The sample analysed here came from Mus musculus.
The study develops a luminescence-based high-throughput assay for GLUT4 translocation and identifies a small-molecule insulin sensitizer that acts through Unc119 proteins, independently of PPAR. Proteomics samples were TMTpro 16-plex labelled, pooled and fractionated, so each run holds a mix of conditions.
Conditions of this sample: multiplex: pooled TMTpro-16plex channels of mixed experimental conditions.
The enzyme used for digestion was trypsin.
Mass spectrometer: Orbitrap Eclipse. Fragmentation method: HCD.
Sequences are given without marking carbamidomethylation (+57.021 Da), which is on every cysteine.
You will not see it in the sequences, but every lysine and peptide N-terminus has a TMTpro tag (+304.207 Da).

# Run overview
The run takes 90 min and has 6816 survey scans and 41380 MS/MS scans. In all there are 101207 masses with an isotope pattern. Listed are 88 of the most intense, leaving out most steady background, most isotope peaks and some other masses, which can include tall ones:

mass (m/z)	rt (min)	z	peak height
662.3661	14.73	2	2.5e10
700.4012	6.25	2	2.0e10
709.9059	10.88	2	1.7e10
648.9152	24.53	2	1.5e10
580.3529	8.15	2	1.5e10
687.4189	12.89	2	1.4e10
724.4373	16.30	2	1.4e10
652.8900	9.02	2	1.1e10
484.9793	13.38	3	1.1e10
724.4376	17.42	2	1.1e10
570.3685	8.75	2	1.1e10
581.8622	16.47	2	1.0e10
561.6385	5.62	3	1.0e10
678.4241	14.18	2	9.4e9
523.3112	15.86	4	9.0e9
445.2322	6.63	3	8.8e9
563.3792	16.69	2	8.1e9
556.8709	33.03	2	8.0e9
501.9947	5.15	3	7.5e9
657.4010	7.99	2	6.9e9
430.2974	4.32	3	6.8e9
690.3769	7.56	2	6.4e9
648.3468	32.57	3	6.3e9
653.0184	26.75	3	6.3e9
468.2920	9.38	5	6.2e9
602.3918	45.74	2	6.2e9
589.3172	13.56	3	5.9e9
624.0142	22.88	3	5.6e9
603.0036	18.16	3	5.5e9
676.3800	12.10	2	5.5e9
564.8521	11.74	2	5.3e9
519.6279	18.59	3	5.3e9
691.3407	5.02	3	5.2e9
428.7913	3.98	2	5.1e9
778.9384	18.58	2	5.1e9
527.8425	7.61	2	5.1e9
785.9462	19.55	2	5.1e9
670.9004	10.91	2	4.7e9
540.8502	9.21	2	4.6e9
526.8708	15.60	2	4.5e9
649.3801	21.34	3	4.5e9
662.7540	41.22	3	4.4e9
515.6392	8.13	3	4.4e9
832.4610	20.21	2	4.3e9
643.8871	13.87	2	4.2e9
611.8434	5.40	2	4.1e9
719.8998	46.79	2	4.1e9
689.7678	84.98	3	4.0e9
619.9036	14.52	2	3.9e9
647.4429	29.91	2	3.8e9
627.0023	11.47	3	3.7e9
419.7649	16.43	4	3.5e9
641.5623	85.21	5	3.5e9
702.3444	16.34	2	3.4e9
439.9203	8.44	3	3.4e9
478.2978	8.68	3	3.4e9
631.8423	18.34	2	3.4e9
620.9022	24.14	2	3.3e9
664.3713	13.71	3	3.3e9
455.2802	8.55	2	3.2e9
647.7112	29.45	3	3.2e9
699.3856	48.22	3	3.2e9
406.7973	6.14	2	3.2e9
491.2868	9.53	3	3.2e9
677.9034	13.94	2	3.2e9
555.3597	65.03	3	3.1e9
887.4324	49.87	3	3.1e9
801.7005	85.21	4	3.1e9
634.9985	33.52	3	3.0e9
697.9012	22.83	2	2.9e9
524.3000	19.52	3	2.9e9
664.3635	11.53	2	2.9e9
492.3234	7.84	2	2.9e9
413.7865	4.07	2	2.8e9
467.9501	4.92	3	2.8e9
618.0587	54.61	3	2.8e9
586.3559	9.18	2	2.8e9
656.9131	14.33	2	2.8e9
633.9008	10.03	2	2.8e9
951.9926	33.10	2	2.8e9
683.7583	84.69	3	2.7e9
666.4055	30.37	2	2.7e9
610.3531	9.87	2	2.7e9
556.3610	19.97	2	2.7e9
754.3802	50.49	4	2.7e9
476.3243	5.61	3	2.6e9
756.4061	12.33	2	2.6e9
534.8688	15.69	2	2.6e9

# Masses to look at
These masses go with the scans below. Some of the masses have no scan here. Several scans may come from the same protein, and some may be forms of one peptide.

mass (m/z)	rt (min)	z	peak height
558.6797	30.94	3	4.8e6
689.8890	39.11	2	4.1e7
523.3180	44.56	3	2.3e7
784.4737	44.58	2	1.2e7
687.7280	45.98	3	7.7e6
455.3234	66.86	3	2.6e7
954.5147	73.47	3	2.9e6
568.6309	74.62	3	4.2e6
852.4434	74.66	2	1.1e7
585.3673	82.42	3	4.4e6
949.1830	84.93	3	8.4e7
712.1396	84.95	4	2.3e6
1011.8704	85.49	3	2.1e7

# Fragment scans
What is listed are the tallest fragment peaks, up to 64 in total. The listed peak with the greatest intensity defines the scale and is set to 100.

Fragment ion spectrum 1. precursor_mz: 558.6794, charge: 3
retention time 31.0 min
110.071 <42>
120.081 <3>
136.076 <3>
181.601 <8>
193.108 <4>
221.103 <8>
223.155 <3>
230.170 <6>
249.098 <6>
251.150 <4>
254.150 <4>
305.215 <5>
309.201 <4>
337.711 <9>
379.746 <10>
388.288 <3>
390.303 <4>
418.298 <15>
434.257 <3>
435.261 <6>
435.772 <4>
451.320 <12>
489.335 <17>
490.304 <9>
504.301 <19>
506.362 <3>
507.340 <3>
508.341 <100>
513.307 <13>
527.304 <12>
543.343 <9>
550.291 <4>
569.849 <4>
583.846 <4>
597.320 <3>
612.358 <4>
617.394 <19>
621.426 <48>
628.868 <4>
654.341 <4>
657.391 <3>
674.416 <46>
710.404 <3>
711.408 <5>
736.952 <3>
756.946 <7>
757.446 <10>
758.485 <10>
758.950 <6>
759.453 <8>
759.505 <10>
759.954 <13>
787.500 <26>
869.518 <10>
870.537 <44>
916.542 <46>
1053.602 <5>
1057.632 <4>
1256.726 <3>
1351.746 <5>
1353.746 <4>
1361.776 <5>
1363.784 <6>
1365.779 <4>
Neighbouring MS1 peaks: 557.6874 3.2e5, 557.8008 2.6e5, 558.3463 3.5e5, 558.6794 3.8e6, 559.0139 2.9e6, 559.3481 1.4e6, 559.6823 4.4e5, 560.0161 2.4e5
Fragment assignments: 110.071: immonium H; 223.155: internal HL-28; 251.150: internal HL; 305.215: intact tag; 379.746: y4^2; 390.303: a1; 418.298: b1; 435.261: y5-18^2; 451.320: y1; 489.335: b2; 508.341: y2; 527.304: b7^2; 583.846: b8^2; 612.358: b9^2; 617.394: b3; 621.426: y3; 628.868: y9^2; 657.391: b4-17; 674.416: b4; 758.485: y4; 759.505: a5; 787.500: b5; 869.518: y5-18; 916.542: b6; 1053.602: b7; 1057.632: y7; 1256.726: y9
Peptide: LAQGLT[+27.9949]HLGK
Match confidence: fairly confident, 90%
Close rivals: n/a
Protein: 26S proteasome non-ATPase regulatory subunit 2 (Psmd2, Q8VDM4)

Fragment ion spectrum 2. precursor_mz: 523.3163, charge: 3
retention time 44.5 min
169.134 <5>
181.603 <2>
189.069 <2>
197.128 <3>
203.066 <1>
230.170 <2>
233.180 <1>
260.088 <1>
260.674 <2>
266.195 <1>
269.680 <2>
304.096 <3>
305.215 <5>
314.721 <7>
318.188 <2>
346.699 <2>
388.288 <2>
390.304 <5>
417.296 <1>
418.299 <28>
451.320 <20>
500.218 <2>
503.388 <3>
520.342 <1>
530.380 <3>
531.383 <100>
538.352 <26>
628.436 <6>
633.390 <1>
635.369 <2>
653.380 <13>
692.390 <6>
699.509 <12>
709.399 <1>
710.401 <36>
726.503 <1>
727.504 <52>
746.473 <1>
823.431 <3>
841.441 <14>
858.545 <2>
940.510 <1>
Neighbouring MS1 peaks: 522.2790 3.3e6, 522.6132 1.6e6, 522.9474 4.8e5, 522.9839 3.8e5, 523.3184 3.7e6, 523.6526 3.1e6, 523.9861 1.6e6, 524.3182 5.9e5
Fragment assignments: 169.134: internal PV-28; 189.069: internal MG; 197.128: internal PV; 203.066: internal DS; 260.088: internal GDS; 260.674: y2-18^2; 269.680: y2^2; 304.096: internal MGD; 305.215: intact tag; 318.188: y3-18^2; 346.699: y4-18^2; 390.304: a1; 418.299: b1; 451.320: y1; 500.218: internal PVMGD; 503.388: a2; 520.342: y2-18; 531.383: b2; 538.352: y2; 628.436: b3; 635.369: y3-18; 653.380: y3; 692.390: y4-18; 699.509: a4; 710.401: y4; 727.504: b4; 823.431: y5-18; 841.441: y5; 858.545: b5; 940.510: y6
Peptide: LLPVMGDSK
Match confidence: confident, 99%
Close rivals: n/a
Protein: 26S proteasome non-ATPase regulatory subunit 2 (Psmd2, Q8VDM4)

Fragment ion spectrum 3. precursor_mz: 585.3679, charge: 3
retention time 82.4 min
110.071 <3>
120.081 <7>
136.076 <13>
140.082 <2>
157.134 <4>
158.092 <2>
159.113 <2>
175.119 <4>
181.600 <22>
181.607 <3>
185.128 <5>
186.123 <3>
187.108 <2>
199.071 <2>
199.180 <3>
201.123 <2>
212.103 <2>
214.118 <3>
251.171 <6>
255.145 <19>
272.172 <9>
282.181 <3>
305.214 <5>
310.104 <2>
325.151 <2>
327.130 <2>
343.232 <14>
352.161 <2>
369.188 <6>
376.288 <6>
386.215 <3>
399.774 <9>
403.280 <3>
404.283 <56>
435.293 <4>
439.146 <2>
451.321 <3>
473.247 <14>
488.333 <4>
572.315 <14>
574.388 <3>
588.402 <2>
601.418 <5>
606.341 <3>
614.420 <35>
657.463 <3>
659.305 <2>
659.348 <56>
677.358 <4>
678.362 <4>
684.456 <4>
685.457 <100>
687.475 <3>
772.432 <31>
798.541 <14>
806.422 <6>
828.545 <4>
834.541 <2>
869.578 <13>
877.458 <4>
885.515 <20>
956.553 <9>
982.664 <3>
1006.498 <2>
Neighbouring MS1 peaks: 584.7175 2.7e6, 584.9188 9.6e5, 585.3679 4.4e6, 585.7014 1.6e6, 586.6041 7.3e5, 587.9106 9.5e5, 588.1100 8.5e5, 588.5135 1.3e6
Fragment assignments: 157.134: internal LA-28; 158.092: y1-17; 159.113: internal SV-28; 175.119: y1; 185.128: internal LA; 187.108: internal SV; 201.123: internal IS; 212.103: internal NP; 255.145: y2-17; 272.172: y2; 282.181: internal PLA; 305.214: intact tag; 369.188: y3-17; 376.288: a1; 386.215: y3; 404.283: b1; 473.247: y4; 572.315: y5; 614.420: b3; 657.463: a4; 659.348: y6; 685.457: b4; 772.432: y7; 798.541: b5; 869.578: b6; 885.515: y8; 956.553: y9; 982.664: b7
Peptide: VPLALALISVSNPR
Match confidence: confident, 99%
Close rivals: n/a
Protein: 26S proteasome non-ATPase regulatory subunit 2 (Psmd2, Q8VDM4)

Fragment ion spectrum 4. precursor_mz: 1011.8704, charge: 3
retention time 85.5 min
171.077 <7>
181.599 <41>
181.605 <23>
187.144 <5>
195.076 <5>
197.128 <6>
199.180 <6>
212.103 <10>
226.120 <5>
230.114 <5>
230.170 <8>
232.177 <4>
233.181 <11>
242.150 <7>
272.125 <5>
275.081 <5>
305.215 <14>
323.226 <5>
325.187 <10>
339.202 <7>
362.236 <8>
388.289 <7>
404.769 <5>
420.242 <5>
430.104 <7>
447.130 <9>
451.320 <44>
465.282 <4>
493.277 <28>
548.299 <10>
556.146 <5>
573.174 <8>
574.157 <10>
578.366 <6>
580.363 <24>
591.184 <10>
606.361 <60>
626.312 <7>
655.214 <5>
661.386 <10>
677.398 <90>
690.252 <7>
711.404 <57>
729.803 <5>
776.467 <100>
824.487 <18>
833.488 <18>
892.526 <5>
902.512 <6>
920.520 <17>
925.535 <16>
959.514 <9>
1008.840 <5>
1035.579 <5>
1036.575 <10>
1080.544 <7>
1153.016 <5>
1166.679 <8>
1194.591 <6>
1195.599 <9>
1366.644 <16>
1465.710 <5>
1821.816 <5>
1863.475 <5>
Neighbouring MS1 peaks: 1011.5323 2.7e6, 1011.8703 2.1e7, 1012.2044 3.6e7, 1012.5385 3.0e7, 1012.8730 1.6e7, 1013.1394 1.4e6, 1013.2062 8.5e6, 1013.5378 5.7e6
Fragment assignments: 212.103: internal QT-18; 230.114: internal QT; 242.150: internal LQ; 272.125: internal GDV; 275.081: internal CN; 305.215: intact tag; 362.236: b1; 447.130: internal CNGD; 451.320: y1; 465.282: a2; 493.277: b2; 578.366: a3; 580.363: y2; 606.361: b3; 677.398: b4; 711.404: y3; 776.467: b5; 824.487: y4; 833.488: b6; 892.526: a7; 902.512: b7-18; 920.520: b7; 925.535: y5; 1035.579: y6-18; 1036.575: y6-17; 1080.544: b8; 1166.679: y7; 1194.591: b9; 1366.644: b11; 1465.710: b12
Peptide: GMIAVGSCNGDVTSTILQTIMEK
Match confidence: confident, 99%
Close rivals: n/a
Protein: 26S proteasome non-ATPase regulatory subunit 2 (Psmd2, Q8VDM4)

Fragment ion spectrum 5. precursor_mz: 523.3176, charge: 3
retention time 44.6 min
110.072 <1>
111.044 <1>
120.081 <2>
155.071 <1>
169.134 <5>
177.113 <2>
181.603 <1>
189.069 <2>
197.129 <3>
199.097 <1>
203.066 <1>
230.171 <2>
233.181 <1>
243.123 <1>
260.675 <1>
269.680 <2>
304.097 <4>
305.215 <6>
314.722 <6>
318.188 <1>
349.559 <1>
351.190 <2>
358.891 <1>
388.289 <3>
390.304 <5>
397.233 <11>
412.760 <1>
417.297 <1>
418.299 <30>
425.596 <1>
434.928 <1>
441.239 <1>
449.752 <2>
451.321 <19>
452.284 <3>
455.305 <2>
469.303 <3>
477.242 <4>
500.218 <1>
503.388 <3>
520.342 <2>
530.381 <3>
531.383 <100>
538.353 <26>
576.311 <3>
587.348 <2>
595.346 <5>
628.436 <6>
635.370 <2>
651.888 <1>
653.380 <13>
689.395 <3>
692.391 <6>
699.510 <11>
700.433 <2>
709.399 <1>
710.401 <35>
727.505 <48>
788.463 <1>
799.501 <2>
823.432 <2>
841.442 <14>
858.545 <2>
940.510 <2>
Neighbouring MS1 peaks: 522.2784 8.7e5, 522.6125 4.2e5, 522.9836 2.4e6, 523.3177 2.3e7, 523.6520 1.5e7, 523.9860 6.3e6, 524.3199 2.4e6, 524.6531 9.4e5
Same precursor as scan 2 and at about the same time. The peaks in common include scan 2's b5, y1, y2, y2^2, y3, y4, y5 and y6.
Fragment assignments: 169.134: internal PV-28; 189.069: internal MG; 197.129: internal PV; 203.066: internal DS; 260.675: y2-18^2; 269.680: y2^2; 304.097: internal MGD; 305.215: intact tag; 318.188: y3-18^2; 390.304: a1; 418.299: b1; 451.321: y1; 500.218: internal PVMGD; 503.388: a2; 520.342: y2-18; 531.383: b2; 538.353: y2; 628.436: b3; 635.370: y3-18; 653.380: y3; 692.391: y4-18; 699.510: a4; 710.401: y4; 727.505: b4; 823.432: y5-18; 841.442: y5; 858.545: b5; 940.510: y6
Peptide: LLPVMGDSK
Match confidence: confident, 99%
Close rivals: n/a
Protein: 26S proteasome non-ATPase regulatory subunit 2 (Psmd2, Q8VDM4)

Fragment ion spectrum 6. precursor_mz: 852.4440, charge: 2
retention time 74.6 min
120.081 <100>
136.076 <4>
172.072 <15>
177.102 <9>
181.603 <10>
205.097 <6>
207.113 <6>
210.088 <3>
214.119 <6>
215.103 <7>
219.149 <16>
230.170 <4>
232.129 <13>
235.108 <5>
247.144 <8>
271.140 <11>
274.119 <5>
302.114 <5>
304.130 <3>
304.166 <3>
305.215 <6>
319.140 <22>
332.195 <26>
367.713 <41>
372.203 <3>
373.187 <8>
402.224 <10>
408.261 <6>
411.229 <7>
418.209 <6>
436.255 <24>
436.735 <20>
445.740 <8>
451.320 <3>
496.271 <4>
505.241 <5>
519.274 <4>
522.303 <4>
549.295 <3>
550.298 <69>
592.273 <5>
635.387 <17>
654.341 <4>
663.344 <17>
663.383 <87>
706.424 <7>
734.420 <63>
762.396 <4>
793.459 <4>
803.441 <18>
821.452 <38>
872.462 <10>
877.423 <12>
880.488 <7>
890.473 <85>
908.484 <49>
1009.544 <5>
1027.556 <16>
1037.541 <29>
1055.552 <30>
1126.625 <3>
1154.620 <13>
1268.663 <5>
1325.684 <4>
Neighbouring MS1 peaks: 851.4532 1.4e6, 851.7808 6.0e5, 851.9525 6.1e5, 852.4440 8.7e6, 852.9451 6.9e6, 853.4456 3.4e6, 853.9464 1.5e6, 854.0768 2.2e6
Fragment assignments: 120.081: immonium F; 172.072: internal NG; 177.102: internal GF-28; 205.097: internal GF; 207.113: internal SF-28; 214.119: y2-18; 215.103: y2-17; 219.149: internal FV-28; 232.129: y2; 235.108: internal SF; 247.144: internal FV; 271.140: internal VNG; 304.166: internal GFV; 305.215: intact tag; 319.140: internal NGF; 408.261: a1; 418.209: y4-18; 436.255: b1; 522.303: a2; 550.298: b2; 635.387: a3; 663.383: b3; 706.424: a4; 734.420: b4; 793.459: a5; 803.441: b5-18; 821.452: b5; 880.488: a6; 890.473: b6-18; 908.484: b6; 1027.556: a7; 1037.541: b7-18; 1055.552: b7; 1126.625: a8; 1154.620: b8; 1268.663: b9; 1325.684: b10
Peptide: MNLASSFVNGFVN
Match confidence: confident, 99%
Close rivals: n/a
Protein: 26S proteasome non-ATPase regulatory subunit 2 (Psmd2, Q8VDM4)

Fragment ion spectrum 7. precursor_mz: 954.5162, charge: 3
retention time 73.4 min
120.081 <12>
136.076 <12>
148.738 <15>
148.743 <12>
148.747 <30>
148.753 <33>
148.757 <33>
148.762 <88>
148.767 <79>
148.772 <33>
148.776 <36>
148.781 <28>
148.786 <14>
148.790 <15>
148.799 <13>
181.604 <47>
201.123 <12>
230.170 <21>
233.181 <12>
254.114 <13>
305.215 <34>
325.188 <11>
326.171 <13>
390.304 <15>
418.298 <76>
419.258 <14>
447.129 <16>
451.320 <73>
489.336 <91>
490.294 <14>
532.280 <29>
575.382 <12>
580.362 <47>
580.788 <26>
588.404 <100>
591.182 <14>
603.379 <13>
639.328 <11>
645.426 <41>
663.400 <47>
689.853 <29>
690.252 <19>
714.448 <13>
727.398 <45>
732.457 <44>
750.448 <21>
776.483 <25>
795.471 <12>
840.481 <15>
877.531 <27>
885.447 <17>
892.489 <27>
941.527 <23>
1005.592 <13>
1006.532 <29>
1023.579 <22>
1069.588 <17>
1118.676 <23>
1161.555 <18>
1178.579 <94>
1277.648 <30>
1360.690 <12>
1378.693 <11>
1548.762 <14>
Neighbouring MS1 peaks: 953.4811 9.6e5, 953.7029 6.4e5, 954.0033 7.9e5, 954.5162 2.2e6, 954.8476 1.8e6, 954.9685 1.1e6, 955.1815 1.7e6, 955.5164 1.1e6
Fragment assignments: 201.123: internal VT; 305.215: intact tag; 390.304: a1; 418.298: b1; 447.129: internal CNGD; 451.320: y1; 489.336: b2; 580.362: y2; 588.404: b3; 645.426: b4; 663.400: y3-64; 714.448: b5-18; 727.398: y3; 732.457: b5; 776.483: y4-64; 840.481: y4; 877.531: y5-64; 892.489: b6; 941.527: y5; 1005.592: y6-64; 1006.532: b7; 1069.588: y6; 1118.676: y7-64; 1161.555: b9-17; 1178.579: b9; 1277.648: b10; 1360.690: b11-18; 1378.693: b11; 1548.762: b13-18
Peptide: IAVGSCNGDVTSTILQTIM[+15.9949]EK
Match confidence: confident, 99%
Close rivals: n/a
Protein: 26S proteasome non-ATPase regulatory subunit 2 (Psmd2, Q8VDM4)

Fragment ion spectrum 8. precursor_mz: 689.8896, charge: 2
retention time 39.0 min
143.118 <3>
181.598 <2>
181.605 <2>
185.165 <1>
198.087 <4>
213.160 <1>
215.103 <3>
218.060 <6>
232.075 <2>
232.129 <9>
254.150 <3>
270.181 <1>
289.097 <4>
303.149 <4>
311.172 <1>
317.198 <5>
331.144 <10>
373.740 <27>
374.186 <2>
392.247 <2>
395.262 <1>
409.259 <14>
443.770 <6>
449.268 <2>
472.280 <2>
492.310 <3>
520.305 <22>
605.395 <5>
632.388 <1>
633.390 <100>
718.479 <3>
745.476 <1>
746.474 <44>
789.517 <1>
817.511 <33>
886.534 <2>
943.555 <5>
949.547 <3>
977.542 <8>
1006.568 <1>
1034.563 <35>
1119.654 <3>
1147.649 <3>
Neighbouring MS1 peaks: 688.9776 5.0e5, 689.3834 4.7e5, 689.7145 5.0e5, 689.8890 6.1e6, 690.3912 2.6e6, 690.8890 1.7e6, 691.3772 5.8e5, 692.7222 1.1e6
Fragment assignments: 185.165: internal IV-28; 213.160: internal IV; 215.103: y2-17; 218.060: internal CG; 232.075: internal AC; 232.129: y2; 270.181: internal GIV; 289.097: internal ACG; 331.144: internal CGI; 392.247: b1; 449.268: b2; 492.310: a3; 520.305: b3; 605.395: a4; 633.390: b4; 718.479: a5; 746.474: b5; 789.517: a6; 817.511: b6; 949.547: a7; 977.542: b7; 1006.568: a8; 1034.563: b8; 1119.654: a9; 1147.649: b9
Peptide: SGALLACGIVN
Match confidence: confident, 99%
Close rivals: n/a
Protein: 26S proteasome non-ATPase regulatory subunit 2 (Psmd2, Q8VDM4)

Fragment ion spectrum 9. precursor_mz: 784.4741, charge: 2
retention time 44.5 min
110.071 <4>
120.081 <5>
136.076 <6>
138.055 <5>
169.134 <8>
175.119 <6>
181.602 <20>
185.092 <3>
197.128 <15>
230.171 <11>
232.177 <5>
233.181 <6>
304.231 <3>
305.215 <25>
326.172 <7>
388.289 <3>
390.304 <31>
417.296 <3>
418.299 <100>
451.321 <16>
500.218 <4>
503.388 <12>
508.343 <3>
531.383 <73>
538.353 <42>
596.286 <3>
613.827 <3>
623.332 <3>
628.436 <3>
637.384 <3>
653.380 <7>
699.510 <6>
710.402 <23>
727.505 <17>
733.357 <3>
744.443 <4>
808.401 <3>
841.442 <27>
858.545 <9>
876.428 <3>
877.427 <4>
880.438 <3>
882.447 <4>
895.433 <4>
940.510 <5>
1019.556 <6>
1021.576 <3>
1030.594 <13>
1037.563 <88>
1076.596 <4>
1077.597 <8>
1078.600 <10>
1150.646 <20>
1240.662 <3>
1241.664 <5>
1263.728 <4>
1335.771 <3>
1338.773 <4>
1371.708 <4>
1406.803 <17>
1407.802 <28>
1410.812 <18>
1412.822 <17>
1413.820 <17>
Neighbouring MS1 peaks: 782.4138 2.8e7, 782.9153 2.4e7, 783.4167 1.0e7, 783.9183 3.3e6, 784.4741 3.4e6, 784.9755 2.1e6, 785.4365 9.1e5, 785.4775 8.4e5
Same neutral mass as scan 5, in a different charge state and at about the same time. Shared peaks include that scan's b4, b5, y1, y2, y3, y4, y5 and y6.
Fragment assignments: 169.134: internal PV-28; 197.128: internal PV; 305.215: intact tag; 390.304: a1; 418.299: b1; 451.321: y1; 500.218: internal PVMGD; 503.388: a2; 531.383: b2; 538.353: y2; 628.436: b3; 653.380: y3; 699.510: a4; 710.402: y4; 727.505: b4; 841.442: y5; 858.545: b5; 940.510: y6; 1019.556: y7-18; 1030.594: b7; 1037.563: y7; 1150.646: y8
Peptide: LLPVMGDSK
Match confidence: confident, 99%
Close rivals: n/a
Protein: 26S proteasome non-ATPase regulatory subunit 2 (Psmd2, Q8VDM4)

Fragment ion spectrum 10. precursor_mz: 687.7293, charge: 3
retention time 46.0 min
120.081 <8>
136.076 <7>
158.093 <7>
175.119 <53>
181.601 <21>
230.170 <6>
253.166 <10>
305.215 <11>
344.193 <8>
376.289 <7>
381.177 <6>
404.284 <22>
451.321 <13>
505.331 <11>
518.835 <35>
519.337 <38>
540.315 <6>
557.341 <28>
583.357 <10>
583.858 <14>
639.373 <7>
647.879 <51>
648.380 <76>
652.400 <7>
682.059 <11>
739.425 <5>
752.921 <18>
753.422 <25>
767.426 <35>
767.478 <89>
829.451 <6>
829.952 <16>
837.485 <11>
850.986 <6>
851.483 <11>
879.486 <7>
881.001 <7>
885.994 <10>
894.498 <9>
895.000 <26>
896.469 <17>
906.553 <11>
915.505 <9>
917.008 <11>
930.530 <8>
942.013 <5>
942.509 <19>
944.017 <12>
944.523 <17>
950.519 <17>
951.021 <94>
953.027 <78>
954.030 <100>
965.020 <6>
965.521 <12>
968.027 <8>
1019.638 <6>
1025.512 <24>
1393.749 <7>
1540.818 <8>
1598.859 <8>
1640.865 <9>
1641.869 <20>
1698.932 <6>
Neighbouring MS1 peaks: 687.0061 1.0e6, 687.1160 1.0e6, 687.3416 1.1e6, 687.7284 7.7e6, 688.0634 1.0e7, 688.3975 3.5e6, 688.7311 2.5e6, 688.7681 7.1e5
Fragment assignments: 120.081: immonium F; 158.093: y1-17; 175.119: y1; 305.215: intact tag; 344.193: y3-17; 376.289: a1; 404.284: b1; 505.331: b2; 518.835: y9^2; 519.337: y9^2 iso1; 540.315: y5-17; 557.341: y5; 583.357: y10^2; 583.858: y10^2 iso1; 647.879: y11^2; 648.380: y11^2 iso1; 652.400: b3; 682.059: precursor-17^3; 752.921: b10^2; 753.422: b10^2 iso1; 767.426: b4; 767.478: y7; 829.451: y14^2; 850.986: b12^2; 851.483: b12^2 iso1; 894.498: b13^2; 896.469: b5; 906.553: y8-17; 1019.638: y9-17; 1025.512: b6; 1640.865: y14-17
Peptide: VTFDEELRPLPVSVR
Match confidence: confident, 99%
Close rivals: n/a
Protein: 26S proteasome non-ATPase regulatory subunit 2 (Psmd2, Q8VDM4)

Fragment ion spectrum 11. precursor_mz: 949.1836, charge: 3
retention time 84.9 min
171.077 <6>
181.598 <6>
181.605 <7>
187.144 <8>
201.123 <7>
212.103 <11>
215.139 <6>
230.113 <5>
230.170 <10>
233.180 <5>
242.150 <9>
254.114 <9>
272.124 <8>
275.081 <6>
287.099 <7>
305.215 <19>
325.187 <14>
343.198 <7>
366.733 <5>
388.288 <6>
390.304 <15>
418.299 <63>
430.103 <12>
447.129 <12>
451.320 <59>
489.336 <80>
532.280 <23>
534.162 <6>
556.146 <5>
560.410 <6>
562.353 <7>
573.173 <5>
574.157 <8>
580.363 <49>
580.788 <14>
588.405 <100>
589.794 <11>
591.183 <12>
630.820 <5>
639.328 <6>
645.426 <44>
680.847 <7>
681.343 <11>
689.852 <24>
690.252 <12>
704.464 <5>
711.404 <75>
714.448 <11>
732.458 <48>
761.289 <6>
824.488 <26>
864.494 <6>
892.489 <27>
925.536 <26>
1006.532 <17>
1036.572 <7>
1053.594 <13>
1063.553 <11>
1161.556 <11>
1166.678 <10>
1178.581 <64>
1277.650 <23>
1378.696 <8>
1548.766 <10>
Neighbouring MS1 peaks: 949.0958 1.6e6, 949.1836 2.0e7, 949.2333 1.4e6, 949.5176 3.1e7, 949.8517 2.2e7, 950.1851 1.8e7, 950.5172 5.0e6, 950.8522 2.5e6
Against scan 7, the neutral mass is about 16.00 Da lighter. The peaks in common include scan 7's b5, b6, b7, b9, b10, b11, y1 and y2. Shifted by that mass: that scan's y3 to 711.404, y4 to 824.488, y5 to 925.536, y6 to 1053.594.
Fragment assignments: 187.144: internal TI-28; 201.123: internal VT; 212.103: internal QT-18; 215.139: internal TI; 230.113: internal QT; 242.150: internal LQ; 272.124: internal GDV; 275.081: internal CN; 287.099: internal NGD; 305.215: intact tag; 325.187: internal LQT-18; 343.198: internal LQT; 390.304: a1; 418.299: b1; 447.129: internal CNGD; 451.320: y1; 489.336: b2; 560.410: a3; 562.353: y2-18; 580.363: y2; 588.405: b3; 645.426: b4; 704.464: a5; 711.404: y3; 714.448: b5-18; 732.458: b5; 824.488: y4; 864.494: a6; 892.489: b6; 925.536: y5; 1006.532: b7; 1036.572: y6-17; 1053.594: y6; 1063.553: b8; 1161.556: b9-17; 1166.678: y7; 1178.581: b9; 1277.650: b10; 1378.696: b11; 1548.766: b13-18
Peptide: IAVGSCNGDVTSTILQTIMEK
Match confidence: confident, 99%
Close rivals: n/a
Protein: 26S proteasome non-ATPase regulatory subunit 2 (Psmd2, Q8VDM4)

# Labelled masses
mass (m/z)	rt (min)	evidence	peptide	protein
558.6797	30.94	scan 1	LAQGLT[+27.9949]HLGK	Psmd2
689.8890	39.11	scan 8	SGALLACGIVN	Psmd2
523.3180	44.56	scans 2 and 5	LLPVMGDSK	Psmd2
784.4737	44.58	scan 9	LLPVMGDSK	Psmd2
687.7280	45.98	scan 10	VTFDEELRPLPVSVR	Psmd2
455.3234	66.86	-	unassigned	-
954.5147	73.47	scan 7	IAVGSCNGDVTSTILQTIM[+15.9949]EK	Psmd2
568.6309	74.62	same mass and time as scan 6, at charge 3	MNLASSFVNGFVN	Psmd2
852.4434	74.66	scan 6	MNLASSFVNGFVN	Psmd2
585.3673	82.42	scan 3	VPLALALISVSNPR	Psmd2
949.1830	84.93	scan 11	IAVGSCNGDVTSTILQTIMEK	Psmd2
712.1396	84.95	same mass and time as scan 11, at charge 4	IAVGSCNGDVTSTILQTIMEK	Psmd2
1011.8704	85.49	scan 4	GMIAVGSCNGDVTSTILQTIMEK	Psmd2

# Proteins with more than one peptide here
- Scans 1, 2, 3, 4, 5, 6, 7, 8, 9, 10 and 11: 8 peptides of 26S proteasome non-ATPase regulatory subunit 2 (Psmd2, Q8VDM4). These scans cover residues 370-382, 442-452, 501-509, 523-545, 690-703, 764-773 and 831-845 of its 908 residues.